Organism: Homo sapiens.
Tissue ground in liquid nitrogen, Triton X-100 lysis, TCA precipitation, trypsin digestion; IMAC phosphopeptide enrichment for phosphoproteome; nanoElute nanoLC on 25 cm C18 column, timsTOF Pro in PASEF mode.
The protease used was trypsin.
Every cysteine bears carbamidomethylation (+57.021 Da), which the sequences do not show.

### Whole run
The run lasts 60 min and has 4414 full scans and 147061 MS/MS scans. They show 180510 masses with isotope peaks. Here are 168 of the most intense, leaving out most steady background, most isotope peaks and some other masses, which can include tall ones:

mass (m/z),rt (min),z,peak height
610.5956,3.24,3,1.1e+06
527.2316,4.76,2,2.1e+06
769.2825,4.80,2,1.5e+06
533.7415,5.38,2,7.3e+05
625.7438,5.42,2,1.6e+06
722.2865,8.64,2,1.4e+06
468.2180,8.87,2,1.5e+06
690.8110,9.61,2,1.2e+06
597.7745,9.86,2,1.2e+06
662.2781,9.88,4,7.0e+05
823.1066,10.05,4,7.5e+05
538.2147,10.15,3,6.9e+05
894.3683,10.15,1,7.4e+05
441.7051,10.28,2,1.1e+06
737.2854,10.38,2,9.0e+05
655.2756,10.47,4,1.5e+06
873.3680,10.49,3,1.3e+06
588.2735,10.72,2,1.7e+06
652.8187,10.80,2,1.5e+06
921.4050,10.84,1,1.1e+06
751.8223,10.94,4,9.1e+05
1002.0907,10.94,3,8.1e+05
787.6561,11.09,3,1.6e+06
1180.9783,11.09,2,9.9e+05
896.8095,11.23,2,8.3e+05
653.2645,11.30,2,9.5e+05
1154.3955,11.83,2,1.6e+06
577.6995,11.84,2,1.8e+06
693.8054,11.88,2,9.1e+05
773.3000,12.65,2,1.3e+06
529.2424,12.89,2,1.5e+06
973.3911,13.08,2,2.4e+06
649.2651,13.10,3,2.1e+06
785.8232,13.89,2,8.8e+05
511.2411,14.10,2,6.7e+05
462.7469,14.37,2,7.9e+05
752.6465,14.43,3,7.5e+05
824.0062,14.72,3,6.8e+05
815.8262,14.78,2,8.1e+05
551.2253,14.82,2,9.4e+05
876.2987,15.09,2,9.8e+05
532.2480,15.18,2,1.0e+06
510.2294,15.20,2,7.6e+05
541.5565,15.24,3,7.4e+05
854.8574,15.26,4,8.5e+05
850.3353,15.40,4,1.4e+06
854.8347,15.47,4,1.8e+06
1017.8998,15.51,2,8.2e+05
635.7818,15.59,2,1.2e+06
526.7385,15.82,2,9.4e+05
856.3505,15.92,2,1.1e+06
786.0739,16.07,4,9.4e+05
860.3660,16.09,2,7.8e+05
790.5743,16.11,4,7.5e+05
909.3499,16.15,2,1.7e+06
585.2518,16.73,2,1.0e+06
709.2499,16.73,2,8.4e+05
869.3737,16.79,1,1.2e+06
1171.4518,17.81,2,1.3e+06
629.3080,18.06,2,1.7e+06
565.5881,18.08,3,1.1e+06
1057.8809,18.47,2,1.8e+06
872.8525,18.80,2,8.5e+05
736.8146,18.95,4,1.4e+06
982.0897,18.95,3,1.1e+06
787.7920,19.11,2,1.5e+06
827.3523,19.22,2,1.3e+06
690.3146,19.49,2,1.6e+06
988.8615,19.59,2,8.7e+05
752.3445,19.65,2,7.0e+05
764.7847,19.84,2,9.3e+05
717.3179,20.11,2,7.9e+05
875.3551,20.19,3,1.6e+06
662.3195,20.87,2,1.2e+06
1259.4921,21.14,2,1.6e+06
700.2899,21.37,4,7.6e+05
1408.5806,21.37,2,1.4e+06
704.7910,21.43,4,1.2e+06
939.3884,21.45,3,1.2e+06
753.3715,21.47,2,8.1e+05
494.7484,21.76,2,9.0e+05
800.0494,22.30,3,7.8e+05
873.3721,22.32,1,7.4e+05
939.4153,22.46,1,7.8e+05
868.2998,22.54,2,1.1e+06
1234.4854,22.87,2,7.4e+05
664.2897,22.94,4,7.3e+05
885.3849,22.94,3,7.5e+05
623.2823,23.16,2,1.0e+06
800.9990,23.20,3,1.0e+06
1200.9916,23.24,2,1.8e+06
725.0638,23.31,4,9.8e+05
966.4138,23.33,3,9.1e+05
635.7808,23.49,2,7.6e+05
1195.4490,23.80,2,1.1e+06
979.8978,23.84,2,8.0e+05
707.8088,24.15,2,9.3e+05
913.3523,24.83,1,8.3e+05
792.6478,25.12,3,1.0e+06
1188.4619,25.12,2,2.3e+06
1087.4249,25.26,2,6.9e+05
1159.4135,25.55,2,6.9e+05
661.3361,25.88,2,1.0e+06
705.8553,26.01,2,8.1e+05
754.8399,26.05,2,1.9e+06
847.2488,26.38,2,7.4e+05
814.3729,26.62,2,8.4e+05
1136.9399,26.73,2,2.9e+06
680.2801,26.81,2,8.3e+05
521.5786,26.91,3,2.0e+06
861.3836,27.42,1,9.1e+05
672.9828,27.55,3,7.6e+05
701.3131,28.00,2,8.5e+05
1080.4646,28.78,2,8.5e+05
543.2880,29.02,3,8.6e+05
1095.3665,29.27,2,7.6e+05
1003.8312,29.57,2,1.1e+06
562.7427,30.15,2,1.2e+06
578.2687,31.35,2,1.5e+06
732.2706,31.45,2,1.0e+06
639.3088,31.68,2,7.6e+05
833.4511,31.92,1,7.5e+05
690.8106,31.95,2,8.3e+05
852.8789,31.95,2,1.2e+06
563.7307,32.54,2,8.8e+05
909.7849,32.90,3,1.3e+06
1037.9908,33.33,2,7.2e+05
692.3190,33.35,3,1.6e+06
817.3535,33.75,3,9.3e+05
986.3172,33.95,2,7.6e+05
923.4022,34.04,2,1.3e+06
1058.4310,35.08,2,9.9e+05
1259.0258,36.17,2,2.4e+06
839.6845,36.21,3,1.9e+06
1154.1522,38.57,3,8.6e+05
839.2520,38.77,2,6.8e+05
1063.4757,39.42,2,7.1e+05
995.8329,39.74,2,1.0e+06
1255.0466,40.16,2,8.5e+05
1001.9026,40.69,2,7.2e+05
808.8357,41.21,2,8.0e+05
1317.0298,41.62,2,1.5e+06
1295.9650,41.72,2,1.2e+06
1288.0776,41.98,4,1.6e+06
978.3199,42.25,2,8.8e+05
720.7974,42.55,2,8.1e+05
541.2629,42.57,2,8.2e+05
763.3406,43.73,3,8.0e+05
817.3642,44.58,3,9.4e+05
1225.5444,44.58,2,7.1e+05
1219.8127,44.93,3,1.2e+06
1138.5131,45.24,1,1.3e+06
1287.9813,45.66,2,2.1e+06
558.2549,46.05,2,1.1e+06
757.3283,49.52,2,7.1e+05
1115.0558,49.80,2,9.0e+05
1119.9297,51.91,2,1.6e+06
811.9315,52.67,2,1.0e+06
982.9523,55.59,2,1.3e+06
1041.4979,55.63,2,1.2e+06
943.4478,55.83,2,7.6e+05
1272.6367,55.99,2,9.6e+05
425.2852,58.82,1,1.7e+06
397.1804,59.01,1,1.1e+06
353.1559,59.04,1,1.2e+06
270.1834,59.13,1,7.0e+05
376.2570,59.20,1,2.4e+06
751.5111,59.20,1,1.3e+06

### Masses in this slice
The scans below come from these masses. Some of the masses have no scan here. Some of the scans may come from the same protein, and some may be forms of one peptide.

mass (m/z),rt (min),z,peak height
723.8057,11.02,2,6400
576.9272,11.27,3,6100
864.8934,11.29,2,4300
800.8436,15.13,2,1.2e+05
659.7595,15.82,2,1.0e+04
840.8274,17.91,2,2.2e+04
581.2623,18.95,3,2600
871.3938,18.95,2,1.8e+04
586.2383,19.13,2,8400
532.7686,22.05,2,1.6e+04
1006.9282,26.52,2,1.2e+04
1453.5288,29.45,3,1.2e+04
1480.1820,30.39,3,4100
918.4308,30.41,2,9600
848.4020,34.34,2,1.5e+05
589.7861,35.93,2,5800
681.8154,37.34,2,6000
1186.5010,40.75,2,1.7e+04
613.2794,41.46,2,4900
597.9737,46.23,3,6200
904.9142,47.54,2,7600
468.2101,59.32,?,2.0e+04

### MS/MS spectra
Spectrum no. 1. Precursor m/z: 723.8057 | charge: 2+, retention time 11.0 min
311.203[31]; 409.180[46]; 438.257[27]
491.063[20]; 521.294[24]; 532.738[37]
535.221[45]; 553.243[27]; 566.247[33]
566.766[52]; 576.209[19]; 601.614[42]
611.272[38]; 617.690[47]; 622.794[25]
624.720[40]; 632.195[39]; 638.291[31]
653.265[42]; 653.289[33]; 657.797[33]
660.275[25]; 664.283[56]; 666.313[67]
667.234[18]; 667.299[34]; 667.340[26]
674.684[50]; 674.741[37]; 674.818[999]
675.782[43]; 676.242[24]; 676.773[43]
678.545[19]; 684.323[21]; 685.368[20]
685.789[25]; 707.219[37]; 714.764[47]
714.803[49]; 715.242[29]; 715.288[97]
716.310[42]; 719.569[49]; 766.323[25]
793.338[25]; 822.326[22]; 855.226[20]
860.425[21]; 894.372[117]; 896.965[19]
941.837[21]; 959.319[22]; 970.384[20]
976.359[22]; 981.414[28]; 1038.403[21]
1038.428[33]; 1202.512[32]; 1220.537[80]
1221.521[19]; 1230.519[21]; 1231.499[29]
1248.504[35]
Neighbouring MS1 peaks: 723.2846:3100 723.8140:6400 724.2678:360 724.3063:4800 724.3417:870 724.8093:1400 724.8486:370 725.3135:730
Assigned peaks:
- 674.818: p-H3PO4++
- 894.372: y8
- 715.288: p-NH3++
- 1220.537: y12-H3PO4
- 664.283: y6
- 714.803: p-H2O++
- 409.180: b3
- 535.221: b5-H2O
- 1038.428: y10
- 311.203: b3-H3PO4
- 981.414: y9
- 553.243: b5
- 793.338: y7
- 822.326: b8-H2O
- 1038.403: b10-H2O
Peptide matches:
* KS[+79.9663]LGSTEGESESR: high, 98%
From: Regulator of G-protein signaling 14 (RGS14, O43566)

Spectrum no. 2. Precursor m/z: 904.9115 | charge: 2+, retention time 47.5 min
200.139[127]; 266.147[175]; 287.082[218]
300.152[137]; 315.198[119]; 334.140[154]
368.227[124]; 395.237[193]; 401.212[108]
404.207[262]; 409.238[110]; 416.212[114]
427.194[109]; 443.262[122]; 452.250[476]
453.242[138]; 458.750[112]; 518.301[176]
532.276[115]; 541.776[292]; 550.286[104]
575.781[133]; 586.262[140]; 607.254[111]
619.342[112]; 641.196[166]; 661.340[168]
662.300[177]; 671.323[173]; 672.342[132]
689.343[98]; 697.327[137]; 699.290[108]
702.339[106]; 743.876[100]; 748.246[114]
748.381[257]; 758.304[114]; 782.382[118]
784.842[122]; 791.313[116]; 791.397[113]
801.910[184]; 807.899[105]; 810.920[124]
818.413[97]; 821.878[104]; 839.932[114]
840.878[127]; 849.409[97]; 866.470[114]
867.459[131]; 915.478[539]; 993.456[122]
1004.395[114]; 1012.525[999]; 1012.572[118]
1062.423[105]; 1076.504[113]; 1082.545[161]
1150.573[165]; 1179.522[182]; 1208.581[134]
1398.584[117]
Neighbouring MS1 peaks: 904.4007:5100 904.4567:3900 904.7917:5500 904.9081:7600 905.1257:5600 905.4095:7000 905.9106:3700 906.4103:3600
Assigned peaks:
- 1012.525: y10
- 915.478: y9
- 452.250: b5-H2O
- 404.207: y4
- 1179.522: y11
- 266.147: internal-PPA
- 300.152: b3
- 200.139: y2-H2O
- 791.397: y16-H3PO4++
- 1062.423: b10
- 818.413: y8
Peptide matches:
* ELGLGCS[+79.9663]PPAETLADAK: high, 99%
From: Katanin-interacting protein (KATNIP, O60303)

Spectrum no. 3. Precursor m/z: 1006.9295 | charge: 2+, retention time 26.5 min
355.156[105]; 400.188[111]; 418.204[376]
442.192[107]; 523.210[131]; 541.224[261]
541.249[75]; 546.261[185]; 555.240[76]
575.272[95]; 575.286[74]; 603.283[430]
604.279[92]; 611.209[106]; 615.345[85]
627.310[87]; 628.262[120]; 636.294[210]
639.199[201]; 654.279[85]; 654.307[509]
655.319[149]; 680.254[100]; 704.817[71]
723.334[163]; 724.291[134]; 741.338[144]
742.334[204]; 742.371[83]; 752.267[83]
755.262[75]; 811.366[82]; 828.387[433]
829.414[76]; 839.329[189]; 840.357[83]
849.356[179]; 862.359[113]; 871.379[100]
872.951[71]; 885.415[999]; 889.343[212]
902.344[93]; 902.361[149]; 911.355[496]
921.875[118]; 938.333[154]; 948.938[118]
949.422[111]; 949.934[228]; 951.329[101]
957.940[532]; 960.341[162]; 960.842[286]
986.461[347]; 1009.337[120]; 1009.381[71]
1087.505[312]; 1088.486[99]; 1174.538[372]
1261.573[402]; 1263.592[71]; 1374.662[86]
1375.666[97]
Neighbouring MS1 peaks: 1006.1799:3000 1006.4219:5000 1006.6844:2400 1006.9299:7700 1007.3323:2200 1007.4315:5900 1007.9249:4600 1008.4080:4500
Assigned peaks:
- 885.415: y9
- 957.940: p-H3PO4++
- 654.307: b7-H3PO4
- 828.387: y8
- 603.283: y6
- 1261.573: y13
- 418.204: y4
- 1174.538: y12
- 986.461: y10
- 1087.505: y11
- 541.224: b6-H3PO4
- 639.199: b6
- 546.261: y5
- 741.338: b8-H3PO4
- 921.875: y18++
- 400.188: y4-H2O
- 611.209: a6
- 355.156: b4-H3PO4
- 1375.666: y14 isotope
- 1374.662: y14
- 811.366: y8-NH3
- 1009.381: b10-H2O
Peptide matches:
* AVS[+79.9663]DGELSSTTGPQGQGEGR: high, 99%
From: Regulator of G-protein signaling 14 (RGS14, O43566)

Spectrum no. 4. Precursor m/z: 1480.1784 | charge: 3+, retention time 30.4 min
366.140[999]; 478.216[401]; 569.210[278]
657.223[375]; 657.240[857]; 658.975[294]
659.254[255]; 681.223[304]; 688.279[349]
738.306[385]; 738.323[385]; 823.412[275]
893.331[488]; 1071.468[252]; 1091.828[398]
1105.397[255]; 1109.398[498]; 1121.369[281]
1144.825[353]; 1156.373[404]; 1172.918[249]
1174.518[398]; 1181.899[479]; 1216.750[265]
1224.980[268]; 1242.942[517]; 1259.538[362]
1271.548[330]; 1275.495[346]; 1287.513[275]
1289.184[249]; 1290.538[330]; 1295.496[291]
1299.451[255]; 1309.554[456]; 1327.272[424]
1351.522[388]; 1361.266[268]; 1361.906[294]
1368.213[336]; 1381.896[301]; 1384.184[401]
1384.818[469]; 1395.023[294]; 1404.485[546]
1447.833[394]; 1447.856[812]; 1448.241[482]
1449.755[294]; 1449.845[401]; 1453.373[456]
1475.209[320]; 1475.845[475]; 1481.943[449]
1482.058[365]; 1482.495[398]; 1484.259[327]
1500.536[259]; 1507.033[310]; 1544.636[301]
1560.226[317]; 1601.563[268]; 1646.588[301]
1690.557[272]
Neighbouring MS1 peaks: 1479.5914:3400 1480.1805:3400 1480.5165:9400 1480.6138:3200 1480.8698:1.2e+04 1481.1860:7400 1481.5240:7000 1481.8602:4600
Assigned peaks:
- 1109.398: y9
- 478.216: y4
- 1482.495: y12
- 681.223: b12-H2O++
- 569.210: b10-H3PO4++
- 1105.397: b19++
- 1299.451: b22++
Peptide matches:
* KDDS[+79.9663]QS[+79.9663]LADDSGKEEEDAECIDDDEEDEEDEEEDSEK: very low, 35%
* KDDSQS[+79.9663]LADDS[+79.9663]GKEEEDAECIDDDEEDEEDEEEDSEK: very low, 15%
* KDDS[+79.9663]QSLADDS[+79.9663]GKEEEDAECIDDDEEDEEDEEEDSEK: very low, 10%
From: AT-rich interactive domain-containing protein 1B (ARID1B, Q8NFD5), if the peptide is right

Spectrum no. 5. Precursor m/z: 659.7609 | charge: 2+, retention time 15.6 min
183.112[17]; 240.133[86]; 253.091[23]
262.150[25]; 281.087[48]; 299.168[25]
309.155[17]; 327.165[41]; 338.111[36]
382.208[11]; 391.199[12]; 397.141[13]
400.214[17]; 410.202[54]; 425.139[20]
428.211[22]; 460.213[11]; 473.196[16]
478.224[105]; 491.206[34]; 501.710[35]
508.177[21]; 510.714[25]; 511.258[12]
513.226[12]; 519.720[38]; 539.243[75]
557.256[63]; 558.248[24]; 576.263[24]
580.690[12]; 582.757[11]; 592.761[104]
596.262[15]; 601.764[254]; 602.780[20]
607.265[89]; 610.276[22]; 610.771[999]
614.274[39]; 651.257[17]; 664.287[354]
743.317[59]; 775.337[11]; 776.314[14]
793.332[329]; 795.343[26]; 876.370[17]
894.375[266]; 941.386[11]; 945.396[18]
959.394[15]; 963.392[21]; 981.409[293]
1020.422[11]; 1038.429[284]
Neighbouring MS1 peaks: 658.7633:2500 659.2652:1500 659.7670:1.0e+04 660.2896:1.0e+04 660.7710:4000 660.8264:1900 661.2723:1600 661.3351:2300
Against scan 1, this peptide measures about 128.09 Da lighter. Shared peaks include that scan's y6, y7, y8, y9 and y10. Shifted by that mass: scan 1's b3 to 281.087 (b2 here).
Assigned peaks:
- 610.771: p-H3PO4++
- 664.287: y6
- 793.332: y7
- 981.409: y9
- 1038.429: y10
- 894.375: y8
- 478.224: y4
- 607.265: y5
- 240.133: b3-H3PO4
- 557.256: b6-H3PO4
- 743.317: b8-H3PO4
- 281.087: b2
- 327.165: b4-H3PO4
- 614.274: b7-H3PO4
- 519.720: y10++
- 338.111: b3
- 491.206: y9++
- 262.150: y2
- 510.714: y10-H2O++
- 576.263: y11++
- 253.091: a2
- 428.211: b5-H3PO4
- 963.392: y9-H2O
- 508.177: b5-H2O
- 425.139: b4
- 183.112: b2-H3PO4
- 876.370: y8-H2O
- 651.257: p-NH3++
- 959.394: b10-H3PO4
- 776.314: y7-NH3
- 391.199: y3
- 460.213: y4-H2O
- 1020.422: y10-H2O
Peptide matches:
* S[+79.9663]LGSTEGESESR: high, 99%
From: Regulator of G-protein signaling 14 (RGS14, O43566)

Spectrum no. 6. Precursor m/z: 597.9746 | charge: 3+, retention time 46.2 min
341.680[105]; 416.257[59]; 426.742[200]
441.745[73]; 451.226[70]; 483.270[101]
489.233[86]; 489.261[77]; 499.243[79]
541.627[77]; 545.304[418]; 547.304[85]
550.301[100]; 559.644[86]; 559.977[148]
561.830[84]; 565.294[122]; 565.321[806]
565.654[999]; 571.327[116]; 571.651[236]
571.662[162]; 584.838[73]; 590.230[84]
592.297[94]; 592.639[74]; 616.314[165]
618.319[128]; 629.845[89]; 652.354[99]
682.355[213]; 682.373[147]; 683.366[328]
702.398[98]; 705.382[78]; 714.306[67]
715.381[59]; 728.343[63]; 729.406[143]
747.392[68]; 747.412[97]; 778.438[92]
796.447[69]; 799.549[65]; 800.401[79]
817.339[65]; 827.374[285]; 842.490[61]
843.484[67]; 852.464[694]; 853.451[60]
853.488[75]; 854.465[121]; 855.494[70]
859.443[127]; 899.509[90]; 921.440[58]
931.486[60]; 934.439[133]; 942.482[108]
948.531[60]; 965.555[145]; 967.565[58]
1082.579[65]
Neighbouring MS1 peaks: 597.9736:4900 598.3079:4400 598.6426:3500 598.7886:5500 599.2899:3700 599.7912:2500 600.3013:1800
Assigned peaks:
- 565.654: p-H3PO4+++ isotope
- 565.321: p-H3PO4+++
- 852.464: y7
- 545.304: y4
- 827.374: b6
- 682.355: y5
- 426.742: y7++
- 616.314: b5-H3PO4
- 965.555: y8
- 729.406: b6-H3PO4
- 341.680: y5++
- 483.270: y8++
- 592.297: p-NH3+++
- 899.509: b8-H3PO4
- 800.401: b13-H2O++
- 499.243: b8++
- 714.306: b5
- 842.490: b7-H3PO4
- 948.531: y8-NH3
- 416.257: y3
Peptide matches:
* VRYS[+79.9663]QLLGLHEQLR: high, 99%
From: Sorting nexin-17 (SNX17, Q15036)

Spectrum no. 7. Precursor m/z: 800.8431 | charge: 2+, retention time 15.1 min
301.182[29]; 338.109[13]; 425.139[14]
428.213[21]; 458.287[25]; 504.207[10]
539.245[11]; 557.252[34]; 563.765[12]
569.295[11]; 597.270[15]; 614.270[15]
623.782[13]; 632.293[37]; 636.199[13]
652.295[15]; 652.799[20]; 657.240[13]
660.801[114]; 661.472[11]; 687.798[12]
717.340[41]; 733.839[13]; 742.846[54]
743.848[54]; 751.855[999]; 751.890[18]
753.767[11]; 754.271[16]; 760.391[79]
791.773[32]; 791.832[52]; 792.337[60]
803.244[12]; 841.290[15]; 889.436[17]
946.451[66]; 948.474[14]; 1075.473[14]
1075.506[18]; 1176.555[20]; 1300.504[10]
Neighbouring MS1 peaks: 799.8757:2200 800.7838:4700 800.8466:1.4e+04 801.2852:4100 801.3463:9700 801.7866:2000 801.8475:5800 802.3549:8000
Against scan 5, this peptide measures about 282.16 Da heavier. The peaks in common include that scan's b3 and b4. Moved by the same mass: that scan's y4 to 760.391 (y7 here), y5 to 889.436 (y8 here), y6 to 946.451 (y9 here), y7 to 1075.506 (y10 here), y8 to 1176.555 (y11 here).
Assigned peaks:
- 751.855: p-H3PO4++
- 660.801: y13++
- 760.391: y7
- 946.451: y9
- 792.337: p-NH3++
- 791.832: p-H2O++
- 717.340: y14++
- 632.293: y12++
- 557.252: b6-H3PO4
- 301.182: y3
- 428.213: b5-H3PO4
- 652.799: y13-NH3++ isotope
- 1176.555: y11
- 1075.506: y10
- 889.436: y8
- 841.290: b8
- 614.270: b7-H3PO4
- 652.295: y13-NH3++
- 425.139: b4
- 623.782: y12-NH3++
- 338.109: b3
- 1300.504: b12
Peptide matches:
* S[+79.9663]LGSTEGESESRPGK: high, 99%
From: Regulator of G-protein signaling 14 (RGS14, O43566)

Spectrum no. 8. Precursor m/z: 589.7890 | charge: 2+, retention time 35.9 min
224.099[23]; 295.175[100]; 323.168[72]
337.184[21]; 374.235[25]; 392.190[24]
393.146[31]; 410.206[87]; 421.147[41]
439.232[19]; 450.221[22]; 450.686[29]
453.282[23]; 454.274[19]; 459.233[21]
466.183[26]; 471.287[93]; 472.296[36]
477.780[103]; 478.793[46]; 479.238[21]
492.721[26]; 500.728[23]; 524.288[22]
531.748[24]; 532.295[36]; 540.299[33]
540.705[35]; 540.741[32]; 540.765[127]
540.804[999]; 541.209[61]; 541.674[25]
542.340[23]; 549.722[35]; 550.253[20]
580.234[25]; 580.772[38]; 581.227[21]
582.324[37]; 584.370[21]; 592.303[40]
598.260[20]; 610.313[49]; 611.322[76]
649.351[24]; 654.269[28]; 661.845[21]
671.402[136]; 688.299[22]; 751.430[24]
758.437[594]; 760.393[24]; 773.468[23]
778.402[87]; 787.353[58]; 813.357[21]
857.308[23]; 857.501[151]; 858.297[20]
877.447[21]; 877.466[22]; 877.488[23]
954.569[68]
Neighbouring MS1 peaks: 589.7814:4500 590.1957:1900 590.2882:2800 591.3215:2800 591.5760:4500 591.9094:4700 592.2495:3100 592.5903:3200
Assigned peaks:
- 540.804: p-H3PO4++
- 758.437: y8
- 857.501: y9
- 671.402: y7
- 477.780: y10++
- 471.287: y5
- 410.206: b5-H3PO4
- 778.402: b9-H3PO4
- 323.168: b4-H3PO4
- 954.569: y10
- 610.313: b7-H3PO4
- 421.147: b4
- 580.772: p-H2O++
- 374.235: y4
- 224.099: b3-H3PO4
- 877.466: b10-H3PO4
- 584.370: y6
Peptide matches:
* GS[+79.9663]PVSSLPAVGK: high, 99%
From: AT-rich interactive domain-containing protein 1B (ARID1B, Q8NFD5)

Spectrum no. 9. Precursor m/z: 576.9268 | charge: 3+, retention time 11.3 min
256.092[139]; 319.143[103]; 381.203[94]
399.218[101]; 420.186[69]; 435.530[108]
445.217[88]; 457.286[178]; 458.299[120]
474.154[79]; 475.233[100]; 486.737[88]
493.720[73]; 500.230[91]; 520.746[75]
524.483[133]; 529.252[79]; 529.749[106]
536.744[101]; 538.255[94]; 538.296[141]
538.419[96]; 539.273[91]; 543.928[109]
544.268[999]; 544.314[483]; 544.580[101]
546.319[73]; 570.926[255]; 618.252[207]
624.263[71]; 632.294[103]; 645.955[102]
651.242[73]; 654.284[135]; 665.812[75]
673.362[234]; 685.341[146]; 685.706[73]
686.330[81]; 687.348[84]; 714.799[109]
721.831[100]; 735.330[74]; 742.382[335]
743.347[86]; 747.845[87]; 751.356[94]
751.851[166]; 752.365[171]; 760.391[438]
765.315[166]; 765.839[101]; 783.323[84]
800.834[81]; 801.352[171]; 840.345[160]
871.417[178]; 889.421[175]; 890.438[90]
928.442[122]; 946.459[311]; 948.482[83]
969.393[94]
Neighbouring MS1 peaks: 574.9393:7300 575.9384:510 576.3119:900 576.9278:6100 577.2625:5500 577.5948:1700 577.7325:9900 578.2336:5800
Relative to scan 7, this peptide measures about 128.09 Da heavier. Recurring here: scan 7's y7, y8, y9 and y12++. Moved by the same mass: scan 7's b8 to 969.393 (b9 here).
Assigned peaks:
- 544.268: p-H3PO4+++
- 544.314: y5
- 760.391: y7
- 742.382: b8-H3PO4
- 946.459: y9
- 570.926: p-H2O+++
- 673.362: y6
- 457.286: y4
- 871.417: b9-H3PO4
- 889.421: y8
- 751.851: y15-H3PO4++
- 765.315: b7-H2O
- 840.345: b8
- 685.341: b7-H3PO4
- 654.284: b6
- 928.442: y9-H2O
- 714.799: b13++
- 529.749: y10-NH3++
- 632.294: y12++
- 538.255: y10++
- 969.393: b9
- 445.217: y8++
- 783.323: b7
- 800.834: y15++
- 529.252: y10-H2O++
- 665.812: b13-H3PO4++
Peptide matches:
* KS[+79.9663]LGSTEGESESRPGK: fairly high, 85%
* KSLGS[+79.9663]TEGESESRPGK: very low, 10%
From: Regulator of G-protein signaling 14 (RGS14, O43566)

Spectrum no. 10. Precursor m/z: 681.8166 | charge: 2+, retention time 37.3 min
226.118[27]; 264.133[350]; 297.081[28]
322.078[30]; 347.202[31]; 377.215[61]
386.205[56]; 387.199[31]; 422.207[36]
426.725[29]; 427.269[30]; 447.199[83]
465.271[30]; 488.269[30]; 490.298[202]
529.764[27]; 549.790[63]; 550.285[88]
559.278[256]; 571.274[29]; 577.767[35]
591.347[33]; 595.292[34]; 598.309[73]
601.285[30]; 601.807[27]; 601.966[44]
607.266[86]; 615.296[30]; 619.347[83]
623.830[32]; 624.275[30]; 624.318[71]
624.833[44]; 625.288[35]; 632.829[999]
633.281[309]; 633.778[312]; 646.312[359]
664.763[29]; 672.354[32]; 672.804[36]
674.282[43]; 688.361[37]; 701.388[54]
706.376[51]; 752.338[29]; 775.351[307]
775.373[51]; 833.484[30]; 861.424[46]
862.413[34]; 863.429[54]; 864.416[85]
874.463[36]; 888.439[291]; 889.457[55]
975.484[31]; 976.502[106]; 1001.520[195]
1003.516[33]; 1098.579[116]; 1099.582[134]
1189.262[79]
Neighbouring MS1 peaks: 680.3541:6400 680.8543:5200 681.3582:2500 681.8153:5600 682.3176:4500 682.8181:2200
Assigned peaks:
- 632.829: p-H3PO4++
- 646.312: y6
- 264.133: b3-H3PO4
- 775.351: y7
- 888.439: y8
- 559.278: y5
- 490.298: b5-H3PO4
- 1001.520: y9
- 1099.582: y10 isotope
- 1098.579: y10
- 619.347: b6-H3PO4
- 598.309: y11++
- 549.790: y10++
- 377.215: b4-H3PO4
- 706.376: b7-H3PO4
- 672.804: p-H2O++
- 347.202: y3
Peptide matches:
* S[+79.9663]PPLLESPDATR: high, 99%
From: Sorting nexin-17 (SNX17, Q15036)

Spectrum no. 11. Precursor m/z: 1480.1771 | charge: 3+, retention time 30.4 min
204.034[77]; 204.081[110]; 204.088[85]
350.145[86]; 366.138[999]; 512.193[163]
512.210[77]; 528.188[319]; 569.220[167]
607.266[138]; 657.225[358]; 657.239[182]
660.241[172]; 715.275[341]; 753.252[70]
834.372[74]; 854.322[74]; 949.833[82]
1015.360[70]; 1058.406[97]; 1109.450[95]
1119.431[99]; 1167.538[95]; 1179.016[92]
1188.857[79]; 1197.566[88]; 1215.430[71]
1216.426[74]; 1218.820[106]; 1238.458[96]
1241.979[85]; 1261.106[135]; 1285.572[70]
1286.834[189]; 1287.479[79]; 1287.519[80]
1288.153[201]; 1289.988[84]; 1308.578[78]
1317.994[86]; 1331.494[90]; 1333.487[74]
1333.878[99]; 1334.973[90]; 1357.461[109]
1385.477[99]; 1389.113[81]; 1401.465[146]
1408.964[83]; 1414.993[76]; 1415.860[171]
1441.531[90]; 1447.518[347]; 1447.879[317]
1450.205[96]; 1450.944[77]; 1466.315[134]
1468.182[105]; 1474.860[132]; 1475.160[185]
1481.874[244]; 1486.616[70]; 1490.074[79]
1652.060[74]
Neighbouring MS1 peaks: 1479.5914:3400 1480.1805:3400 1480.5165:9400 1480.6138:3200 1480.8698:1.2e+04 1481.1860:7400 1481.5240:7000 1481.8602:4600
Assigned peaks:
- 1447.518: p-H3PO4+++
- 569.220: b10-H2O++
- 512.193: b9-NH3++
- 607.266: y5
- 1238.458: y10
- 854.322: b7
- 1215.430: y20++
Peptide matches:
* KDDS[+79.9663]QSLADDS[+79.9663]GKEEEDAECIDDDEEDEEDEEEDSEK: very low, 30%
* KDDSQS[+79.9663]LADDS[+79.9663]GKEEEDAECIDDDEEDEEDEEEDSEK: very low, 15%
* KDDS[+79.9663]QS[+79.9663]LADDSGKEEEDAECIDDDEEDEEDEEEDSEK: very low, 10%
From: AT-rich interactive domain-containing protein 1B (ARID1B, Q8NFD5), if the peptide is right

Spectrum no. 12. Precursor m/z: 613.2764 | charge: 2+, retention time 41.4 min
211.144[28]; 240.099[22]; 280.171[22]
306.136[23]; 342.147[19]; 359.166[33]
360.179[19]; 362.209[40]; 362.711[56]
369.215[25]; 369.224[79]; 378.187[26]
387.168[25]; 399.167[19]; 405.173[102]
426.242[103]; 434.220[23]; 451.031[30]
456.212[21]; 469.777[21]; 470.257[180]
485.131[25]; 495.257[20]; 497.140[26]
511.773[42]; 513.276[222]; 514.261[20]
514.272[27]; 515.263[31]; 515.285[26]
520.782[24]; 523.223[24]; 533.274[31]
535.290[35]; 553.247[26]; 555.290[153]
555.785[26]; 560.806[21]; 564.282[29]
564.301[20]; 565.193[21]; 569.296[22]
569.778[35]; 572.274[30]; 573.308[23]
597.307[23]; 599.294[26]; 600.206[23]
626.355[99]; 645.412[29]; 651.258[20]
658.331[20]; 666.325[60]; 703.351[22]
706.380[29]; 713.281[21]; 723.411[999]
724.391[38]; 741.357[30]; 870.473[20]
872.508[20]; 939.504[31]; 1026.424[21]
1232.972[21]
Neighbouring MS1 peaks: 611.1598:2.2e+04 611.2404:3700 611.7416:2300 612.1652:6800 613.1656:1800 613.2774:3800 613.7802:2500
Assigned peaks:
- 723.411: y7
- 513.276: y5
- 470.257: y9-H3PO4++
- 426.242: y4
- 405.173: b4-H3PO4
- 626.355: y6
- 369.224: y3
- 362.209: y7++
- 569.778: y10++
- 939.504: y9-H3PO4
- 706.380: y7-NH3
- 211.144: internal-PL
- 520.782: y10-H3PO4++
- 600.206: b5
- 713.281: b6
- 495.257: y5-H2O
- 870.473: y8
- 564.301: p-H3PO4++
Peptide matches:
* STS[+79.9663]FPLSGPPR: fairly high, 85%
* ST[+79.9663]SFPLSGPPR: very low, 10%
From: Run domain Beclin-1-interacting and cysteine-rich domain-containing protein (RUBCN, Q92622)

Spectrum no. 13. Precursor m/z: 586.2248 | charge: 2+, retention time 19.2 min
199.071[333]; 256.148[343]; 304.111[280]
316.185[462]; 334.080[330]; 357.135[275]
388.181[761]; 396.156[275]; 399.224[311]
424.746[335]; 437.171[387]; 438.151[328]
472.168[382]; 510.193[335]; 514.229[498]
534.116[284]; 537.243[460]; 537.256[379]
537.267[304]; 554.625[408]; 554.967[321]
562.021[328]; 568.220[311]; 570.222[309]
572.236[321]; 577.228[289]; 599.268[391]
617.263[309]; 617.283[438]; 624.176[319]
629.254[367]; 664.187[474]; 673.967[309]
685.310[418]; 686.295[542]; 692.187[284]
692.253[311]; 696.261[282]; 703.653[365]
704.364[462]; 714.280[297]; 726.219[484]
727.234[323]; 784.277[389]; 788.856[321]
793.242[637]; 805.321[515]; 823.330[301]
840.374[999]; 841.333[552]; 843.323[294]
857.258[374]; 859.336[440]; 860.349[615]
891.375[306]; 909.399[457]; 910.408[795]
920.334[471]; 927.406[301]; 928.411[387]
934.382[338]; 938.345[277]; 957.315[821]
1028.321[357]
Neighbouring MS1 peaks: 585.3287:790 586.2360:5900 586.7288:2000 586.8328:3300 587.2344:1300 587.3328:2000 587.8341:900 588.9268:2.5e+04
Assigned peaks:
- 840.374: b9-H3PO4
- 957.315: y9
- 388.181: y4
- 686.295: b7-H3PO4
- 920.334: b9-H2O
- 316.185: b3
- 537.243: p-H3PO4++
- 859.336: y9-H3PO4
- 599.268: b6-H2O
- 784.277: b7
- 629.254: y7-H3PO4
- 927.406: b10-H3PO4
- 938.345: b9
Peptide matches:
* TLTEGDS[+79.9663]PGSQ: high, 98%
From: Transmembrane ascorbate-dependent reductase CYB561 (CYB561, P49447)

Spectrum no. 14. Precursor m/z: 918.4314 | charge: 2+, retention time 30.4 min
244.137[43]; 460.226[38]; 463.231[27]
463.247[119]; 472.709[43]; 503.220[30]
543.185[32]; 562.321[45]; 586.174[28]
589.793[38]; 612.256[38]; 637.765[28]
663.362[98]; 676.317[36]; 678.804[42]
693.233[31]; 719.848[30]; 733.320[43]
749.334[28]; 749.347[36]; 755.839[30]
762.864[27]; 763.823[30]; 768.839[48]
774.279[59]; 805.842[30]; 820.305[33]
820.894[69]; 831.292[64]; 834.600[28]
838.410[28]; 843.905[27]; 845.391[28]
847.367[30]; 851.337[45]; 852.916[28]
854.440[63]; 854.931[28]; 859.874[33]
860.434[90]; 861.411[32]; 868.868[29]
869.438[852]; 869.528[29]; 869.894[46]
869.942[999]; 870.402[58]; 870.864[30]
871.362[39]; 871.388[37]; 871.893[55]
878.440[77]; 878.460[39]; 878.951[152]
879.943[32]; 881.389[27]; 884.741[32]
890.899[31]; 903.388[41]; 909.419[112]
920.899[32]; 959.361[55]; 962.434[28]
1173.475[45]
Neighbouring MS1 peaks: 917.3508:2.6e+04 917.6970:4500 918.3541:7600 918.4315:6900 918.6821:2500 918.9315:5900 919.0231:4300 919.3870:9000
Assigned peaks:
- 869.942: p-H3PO4++ isotope
- 869.438: p-H3PO4++
- 463.247: y5
- 909.419: p-H2O++
- 663.362: y7
- 831.292: b7
- 774.279: b6
- 959.361: b8
- 562.321: y6
- 1173.475: b10
- 244.137: b2
- 733.320: b7-H3PO4
- 678.804: b12-NH3++
- 460.226: b4-H3PO4
- 676.317: b6-H3PO4
- 845.391: b16++
- 637.765: b11++
- 962.434: b9-H3PO4
Peptide matches:
* RSS[+79.9663]FSEGQTLTVTSGAK: low, 55%
* RSSFS[+79.9663]EGQTLTVTSGAK: very low, 30%
* RS[+79.9663]SFSEGQTLTVTSGAK: very low, 15%
From: Run domain Beclin-1-interacting and cysteine-rich domain-containing protein (RUBCN, Q92622)

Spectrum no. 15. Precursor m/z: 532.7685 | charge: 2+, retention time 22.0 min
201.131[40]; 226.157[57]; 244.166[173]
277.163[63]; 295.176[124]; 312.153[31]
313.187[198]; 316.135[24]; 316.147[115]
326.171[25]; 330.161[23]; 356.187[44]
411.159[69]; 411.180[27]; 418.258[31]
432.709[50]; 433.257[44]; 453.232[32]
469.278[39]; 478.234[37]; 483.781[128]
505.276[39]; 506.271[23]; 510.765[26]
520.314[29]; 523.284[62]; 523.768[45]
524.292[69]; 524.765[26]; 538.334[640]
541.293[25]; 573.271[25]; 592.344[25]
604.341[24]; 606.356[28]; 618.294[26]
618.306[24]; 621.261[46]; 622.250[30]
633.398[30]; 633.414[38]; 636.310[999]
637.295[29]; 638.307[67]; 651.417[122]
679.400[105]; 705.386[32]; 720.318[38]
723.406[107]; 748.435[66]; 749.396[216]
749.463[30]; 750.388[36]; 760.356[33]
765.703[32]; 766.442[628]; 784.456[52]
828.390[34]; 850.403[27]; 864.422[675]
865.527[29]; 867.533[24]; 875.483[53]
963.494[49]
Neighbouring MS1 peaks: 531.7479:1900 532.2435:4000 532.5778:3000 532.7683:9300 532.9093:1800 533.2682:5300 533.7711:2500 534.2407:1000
Assigned peaks:
- 636.310: y5
- 864.422: y7
- 538.334: y5-H3PO4
- 766.442: y7-H3PO4
- 749.396: y6
- 313.187: y3-H3PO4
- 244.166: y2
- 483.781: p-H3PO4++
- 651.417: y6-H3PO4
- 316.147: b3
- 723.406: b7-H3PO4
- 411.159: y3
- 432.709: y7++
- 963.494: y8
- 523.768: p-H2O++
- 433.257: y8-H3PO4++
- 865.527: y8-H3PO4
- 326.171: internal-DLP
- 618.306: y5-H2O
Peptide matches:
* TVDLPKS[+79.9663]PK: high, 99%
From: Protein THEMIS (THEMIS, Q8N1K5)

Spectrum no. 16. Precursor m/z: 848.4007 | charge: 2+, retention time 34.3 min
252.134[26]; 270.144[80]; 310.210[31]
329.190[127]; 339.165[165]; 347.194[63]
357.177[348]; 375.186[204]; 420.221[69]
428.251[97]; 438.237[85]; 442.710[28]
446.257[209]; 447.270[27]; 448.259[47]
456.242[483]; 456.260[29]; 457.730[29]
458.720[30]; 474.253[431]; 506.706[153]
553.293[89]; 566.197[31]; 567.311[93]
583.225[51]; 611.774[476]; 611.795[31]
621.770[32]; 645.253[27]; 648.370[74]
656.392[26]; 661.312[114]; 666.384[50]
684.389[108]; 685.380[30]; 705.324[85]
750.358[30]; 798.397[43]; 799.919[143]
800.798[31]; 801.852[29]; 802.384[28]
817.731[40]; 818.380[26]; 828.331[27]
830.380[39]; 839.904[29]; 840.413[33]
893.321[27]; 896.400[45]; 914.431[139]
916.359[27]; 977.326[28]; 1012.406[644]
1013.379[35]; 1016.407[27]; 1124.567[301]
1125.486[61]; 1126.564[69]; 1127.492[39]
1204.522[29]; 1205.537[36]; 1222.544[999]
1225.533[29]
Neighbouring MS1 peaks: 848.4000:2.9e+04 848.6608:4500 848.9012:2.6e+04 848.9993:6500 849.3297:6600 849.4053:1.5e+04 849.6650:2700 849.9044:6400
Assigned peaks:
- 1222.544: y12
- 1012.406: y10
- 456.242: b5-H2O
- 611.774: y12++
- 474.253: b5
- 357.177: b4-H2O
- 1124.567: y12-H3PO4
- 446.257: a5
- 375.186: b4
- 506.706: y10++
- 914.431: y10-H3PO4
- 329.190: y3
- 661.312: y13++
- 684.389: b7
- 553.293: b6-H2O
- 270.144: b3-H2O
- 1125.486: y11
- 583.225: y5
- 666.384: b7-H2O
- 566.197: y5-NH3
- 310.210: internal-VPL
- 1204.522: y12-H2O
- 656.392: a7
Peptide matches:
* VTSSVPLPSGSTSS[+79.9663]PGR: medium, 75%
* VTSSVPLPSGSTS[+79.9663]SPGR: very low, 15%
From: Sorting nexin-17 (SNX17, Q15036)

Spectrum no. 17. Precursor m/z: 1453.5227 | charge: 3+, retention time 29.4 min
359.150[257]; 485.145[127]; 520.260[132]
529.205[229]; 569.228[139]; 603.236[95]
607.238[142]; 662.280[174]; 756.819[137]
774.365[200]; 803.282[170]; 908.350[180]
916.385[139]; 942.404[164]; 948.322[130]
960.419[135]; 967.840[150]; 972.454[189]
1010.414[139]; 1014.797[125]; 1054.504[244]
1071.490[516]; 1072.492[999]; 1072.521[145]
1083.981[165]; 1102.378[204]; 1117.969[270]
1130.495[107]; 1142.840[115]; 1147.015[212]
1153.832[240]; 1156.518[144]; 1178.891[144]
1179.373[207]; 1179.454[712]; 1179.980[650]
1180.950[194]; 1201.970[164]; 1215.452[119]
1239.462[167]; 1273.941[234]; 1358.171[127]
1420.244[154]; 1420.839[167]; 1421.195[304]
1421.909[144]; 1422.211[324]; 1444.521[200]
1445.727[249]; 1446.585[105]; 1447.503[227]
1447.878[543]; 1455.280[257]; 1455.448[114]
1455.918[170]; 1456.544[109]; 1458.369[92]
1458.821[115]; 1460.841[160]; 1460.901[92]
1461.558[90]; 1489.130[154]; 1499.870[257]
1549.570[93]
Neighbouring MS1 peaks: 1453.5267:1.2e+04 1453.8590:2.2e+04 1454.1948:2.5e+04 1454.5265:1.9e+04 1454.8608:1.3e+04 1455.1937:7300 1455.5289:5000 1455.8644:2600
Assigned peaks:
- 359.150: b3
- 1447.503: p-H2O+++
- 774.365: b7
- 1420.839: p-H3PO4+++
- 942.404: b9-H2O
- 1201.970: b21++
- 916.385: b17-H3PO4++
- 960.419: b9
Peptide matches:
* KDDSQSLADDS[+79.9663]GKEEEDAECIDDDEEDEEDEEEDSEK: very low, 30%
* KDDSQSLADDSGKEEEDAECIDDDEEDEEDEEEDS[+79.9663]EK: very low, 20%
From: AT-rich interactive domain-containing protein 1B (ARID1B, Q8NFD5), if the peptide is right

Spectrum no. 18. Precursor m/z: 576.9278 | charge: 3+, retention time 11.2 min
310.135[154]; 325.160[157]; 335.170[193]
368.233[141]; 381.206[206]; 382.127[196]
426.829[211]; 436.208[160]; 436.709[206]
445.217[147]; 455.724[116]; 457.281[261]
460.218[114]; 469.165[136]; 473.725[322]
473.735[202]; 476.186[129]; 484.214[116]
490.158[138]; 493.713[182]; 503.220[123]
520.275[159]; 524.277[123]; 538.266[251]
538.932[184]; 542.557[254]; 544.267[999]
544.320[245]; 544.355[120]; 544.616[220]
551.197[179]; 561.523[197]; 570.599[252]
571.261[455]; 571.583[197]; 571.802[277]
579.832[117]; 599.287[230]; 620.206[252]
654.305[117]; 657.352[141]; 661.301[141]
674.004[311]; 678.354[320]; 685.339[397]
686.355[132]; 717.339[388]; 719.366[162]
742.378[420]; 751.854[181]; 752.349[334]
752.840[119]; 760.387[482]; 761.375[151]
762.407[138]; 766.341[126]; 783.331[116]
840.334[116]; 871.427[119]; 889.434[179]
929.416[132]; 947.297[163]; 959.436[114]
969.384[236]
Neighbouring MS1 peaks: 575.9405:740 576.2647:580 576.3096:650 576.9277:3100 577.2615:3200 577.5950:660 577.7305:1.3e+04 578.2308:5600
Same precursor as scan 9 and at about the same time. The peaks in common include scan 9's b7, b8, b9, y4, y5, y7, y8 and y8++.
Assigned peaks:
- 544.267: p-H3PO4+++
- 760.387: y7
- 571.261: p-NH3+++
- 742.378: b8-H3PO4
- 685.339: b7-H3PO4
- 717.339: y14++
- 457.281: y4
- 544.320: y5
- 969.384: b9
- 436.709: y8-NH3++
- 473.735: y9++
- 751.854: y15-H3PO4++
- 889.434: y8
- 436.208: b9-H3PO4++
- 445.217: y8++
- 368.233: b4-H3PO4
- 929.416: y9-NH3
- 476.186: b9-H2O++
- 871.427: b9-H3PO4
- 783.331: b7
- 840.334: b8
Peptide matches:
* KS[+79.9663]LGSTEGESESRPGK: fairly high, 90%
* KSLGS[+79.9663]TEGESESRPGK: very low, 5%
From: Regulator of G-protein signaling 14 (RGS14, O43566)

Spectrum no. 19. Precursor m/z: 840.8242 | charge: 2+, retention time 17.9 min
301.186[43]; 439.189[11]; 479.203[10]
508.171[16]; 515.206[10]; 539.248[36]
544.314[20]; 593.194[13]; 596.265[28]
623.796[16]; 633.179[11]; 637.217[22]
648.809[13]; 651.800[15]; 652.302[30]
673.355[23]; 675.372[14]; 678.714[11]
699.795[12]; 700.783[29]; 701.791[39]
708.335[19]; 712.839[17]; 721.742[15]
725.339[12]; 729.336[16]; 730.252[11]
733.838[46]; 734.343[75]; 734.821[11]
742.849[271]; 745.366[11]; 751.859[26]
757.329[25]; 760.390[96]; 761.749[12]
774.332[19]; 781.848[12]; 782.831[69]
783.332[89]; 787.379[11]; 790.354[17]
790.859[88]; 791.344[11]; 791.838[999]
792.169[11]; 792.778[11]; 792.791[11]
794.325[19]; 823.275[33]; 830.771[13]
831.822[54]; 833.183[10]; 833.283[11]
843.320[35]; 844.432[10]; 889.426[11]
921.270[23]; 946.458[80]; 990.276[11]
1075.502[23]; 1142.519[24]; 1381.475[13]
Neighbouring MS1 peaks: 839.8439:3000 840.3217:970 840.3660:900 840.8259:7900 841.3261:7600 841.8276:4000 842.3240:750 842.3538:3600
Relative to scan 7, this peptide measures about 79.96 Da heavier. Shared peaks include that scan's y3, y7, y8, y9 and y10. Shifted by that mass, divided by the ion's charge: that scan's b8 to 921.270, y13++ to 700.783, y14++ to 757.329.
Assigned peaks:
- 791.838: p-H3PO4++
- 760.390: y7
- 946.458: y9
- 831.822: p-H2O++
- 301.186: y3
- 823.275: b8-H3PO4
- 700.783: y13++
- 757.329: y14++
- 1075.502: y10
- 921.270: b8
- 673.355: y6
- 637.217: b6-H3PO4
- 544.314: y5
- 708.335: y14-H3PO4++
- 508.171: b5-H3PO4
- 651.800: y13-H3PO4++
- 990.276: b9-H2O
- 889.426: y8
- 730.252: b13-H2O++
Peptide matches:
* S[+79.9663]LGS[+79.9663]TEGESESRPGK: medium, 65%
* S[+79.9663]LGST[+79.9663]EGESESRPGK: very low, 35%
From: Regulator of G-protein signaling 14 (RGS14, O43566)

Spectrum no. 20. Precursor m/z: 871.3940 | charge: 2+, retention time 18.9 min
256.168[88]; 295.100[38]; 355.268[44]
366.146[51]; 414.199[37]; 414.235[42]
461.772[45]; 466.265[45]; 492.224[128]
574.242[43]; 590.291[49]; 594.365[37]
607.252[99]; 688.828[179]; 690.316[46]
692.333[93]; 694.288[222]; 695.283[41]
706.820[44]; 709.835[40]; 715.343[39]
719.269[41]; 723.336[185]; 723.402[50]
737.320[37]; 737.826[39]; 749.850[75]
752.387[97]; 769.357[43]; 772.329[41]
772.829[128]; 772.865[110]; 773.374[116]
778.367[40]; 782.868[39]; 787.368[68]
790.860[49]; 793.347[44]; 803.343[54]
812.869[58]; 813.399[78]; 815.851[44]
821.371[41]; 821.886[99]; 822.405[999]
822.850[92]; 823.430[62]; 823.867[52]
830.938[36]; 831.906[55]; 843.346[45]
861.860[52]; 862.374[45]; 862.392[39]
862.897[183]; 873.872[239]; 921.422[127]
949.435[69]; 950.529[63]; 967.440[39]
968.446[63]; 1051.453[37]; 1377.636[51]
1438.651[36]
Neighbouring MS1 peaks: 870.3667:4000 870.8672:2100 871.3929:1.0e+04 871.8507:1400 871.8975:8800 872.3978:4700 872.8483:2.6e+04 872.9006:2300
Assigned peaks:
- 822.405: p-H3PO4++
- 694.288: y6
- 723.336: y13-H3PO4++
- 862.897: p-NH3++
- 688.828: y12++
- 492.224: y4
- 921.422: y8
- 772.865: y14-H3PO4++
- 607.252: y5
- 692.333: b6
- 949.435: b8
- 950.529: b9-H3PO4
- 812.869: y14-H2O++
- 366.146: b3
- 723.402: b7-H3PO4
- 466.265: b5-H3PO4
- 793.347: y7
- 772.329: y13++
- 821.371: b7
- 862.392: p-H2O++
- 594.365: b6-H3PO4
Peptide matches:
* VVS[+79.9663]PTKEQVSDTEDK: high, 99%
From: Katanin-interacting protein (KATNIP, O60303)

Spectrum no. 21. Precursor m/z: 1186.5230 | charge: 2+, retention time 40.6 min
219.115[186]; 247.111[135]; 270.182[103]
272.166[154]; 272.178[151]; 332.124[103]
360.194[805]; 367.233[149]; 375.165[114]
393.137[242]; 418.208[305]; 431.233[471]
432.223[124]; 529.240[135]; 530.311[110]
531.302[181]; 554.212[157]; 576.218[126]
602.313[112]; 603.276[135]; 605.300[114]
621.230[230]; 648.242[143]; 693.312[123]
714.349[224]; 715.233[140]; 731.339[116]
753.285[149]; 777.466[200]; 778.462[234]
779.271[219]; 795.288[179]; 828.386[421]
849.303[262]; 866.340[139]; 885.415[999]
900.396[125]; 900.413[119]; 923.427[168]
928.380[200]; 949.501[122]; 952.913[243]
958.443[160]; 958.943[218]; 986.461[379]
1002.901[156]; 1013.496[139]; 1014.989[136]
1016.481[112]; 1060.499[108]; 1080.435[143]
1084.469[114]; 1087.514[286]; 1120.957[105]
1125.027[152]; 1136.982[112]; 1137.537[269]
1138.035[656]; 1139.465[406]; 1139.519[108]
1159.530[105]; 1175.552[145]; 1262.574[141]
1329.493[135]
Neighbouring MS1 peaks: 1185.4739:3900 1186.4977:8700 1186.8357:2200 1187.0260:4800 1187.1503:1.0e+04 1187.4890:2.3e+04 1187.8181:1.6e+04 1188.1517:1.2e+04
Assigned peaks:
- 885.415: y9
- 360.194: b3
- 1138.035: p-H3PO4++ isotope
- 431.233: b4
- 828.386: y8
- 986.461: y10
- 418.208: y4
- 1087.514: y11
- 1137.537: p-H3PO4++
- 714.349: b7-H2O
- 219.115: a2
- 367.233: b4-CH4SO
- 1013.496: b10-H2O
- 247.111: b2
- 529.240: y5-NH3
- 603.276: y6
- 900.413: b9-H2O
- 731.339: y7
- 530.311: b5
Peptide matches:
* M[+15.9949]VLAVSDGELSS[+79.9663]TTGPQGQGEGR: very low, 35%
* M[+15.9949]VLAVSDGELS[+79.9663]STTGPQGQGEGR: very low, 30%
* M[+15.9949]VLAVS[+79.9663]DGELSSTTGPQGQGEGR: very low, 30%
From: Regulator of G-protein signaling 14 (RGS14, O43566)

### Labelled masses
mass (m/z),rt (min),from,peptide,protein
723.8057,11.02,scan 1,KS[+79.9663]LGSTEGESESR,RGS14
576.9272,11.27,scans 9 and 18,KS[+79.9663]LGSTEGESESRPGK (site uncertain),RGS14
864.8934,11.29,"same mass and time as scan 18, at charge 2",KS[+79.9663]LGSTEGESESRPGK (site uncertain),RGS14
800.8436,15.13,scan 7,S[+79.9663]LGSTEGESESRPGK,RGS14
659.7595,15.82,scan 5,S[+79.9663]LGSTEGESESR,RGS14
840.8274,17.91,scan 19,S[+79.9663]LGS[+79.9663]TEGESESRPGK (site uncertain),RGS14
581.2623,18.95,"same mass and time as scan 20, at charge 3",VVS[+79.9663]PTKEQVSDTEDK,KATNIP
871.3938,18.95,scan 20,VVS[+79.9663]PTKEQVSDTEDK,KATNIP
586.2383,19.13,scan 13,TLTEGDS[+79.9663]PGSQ,CYB561
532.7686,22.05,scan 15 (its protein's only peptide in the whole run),TVDLPKS[+79.9663]PK,THEMIS (rests on one peptide)
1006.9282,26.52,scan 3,AVS[+79.9663]DGELSSTTGPQGQGEGR,RGS14
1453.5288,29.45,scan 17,KDDSQSLADDS[+79.9663]GKEEEDAECIDDDEEDEEDEEEDSEK (only a guess),"ARID1B, if the peptide is right"
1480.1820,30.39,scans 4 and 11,KDDS[+79.9663]QS[+79.9663]LADDSGKEEEDAECIDDDEEDEEDEEEDSEK (only a guess),"ARID1B, if the peptide is right"
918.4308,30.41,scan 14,RSS[+79.9663]FSEGQTLTVTSGAK (site uncertain),RUBCN
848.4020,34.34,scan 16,VTSSVPLPSGSTSS[+79.9663]PGR (site uncertain),SNX17
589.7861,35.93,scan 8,GS[+79.9663]PVSSLPAVGK,ARID1B
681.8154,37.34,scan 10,S[+79.9663]PPLLESPDATR,SNX17
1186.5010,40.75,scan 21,M[+15.9949]VLAVSDGELSS[+79.9663]TTGPQGQGEGR (site uncertain),RGS14
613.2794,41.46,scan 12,STS[+79.9663]FPLSGPPR (site uncertain),RUBCN
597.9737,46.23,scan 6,VRYS[+79.9663]QLLGLHEQLR,SNX17
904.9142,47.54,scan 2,ELGLGCS[+79.9663]PPAETLADAK,KATNIP
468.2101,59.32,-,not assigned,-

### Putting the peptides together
- Scans 1, 3, 5, 7, 9, 18, 19 and 21: 6 peptides of Regulator of G-protein signaling 14 (RGS14, O43566). These scans cover residues 15-37 and 287-302 of its 566 residues.
- Scans 2 and 20: 2 peptides of Katanin-interacting protein (KATNIP, O60303). These scans cover residues 451-465 and 654-670 of its 1618 residues.
- Scans 6, 10 and 16: 3 peptides of Sorting nexin-17 (SNX17, Q15036). These scans cover residues 35-48, 323-339 and 415-426 of its 470 residues.
- Scans 12 and 14: 2 peptides of Run domain Beclin-1-interacting and cysteine-rich domain-containing protein (RUBCN, Q92622). These scans cover residues 246-256 and 386-402 of its 972 residues.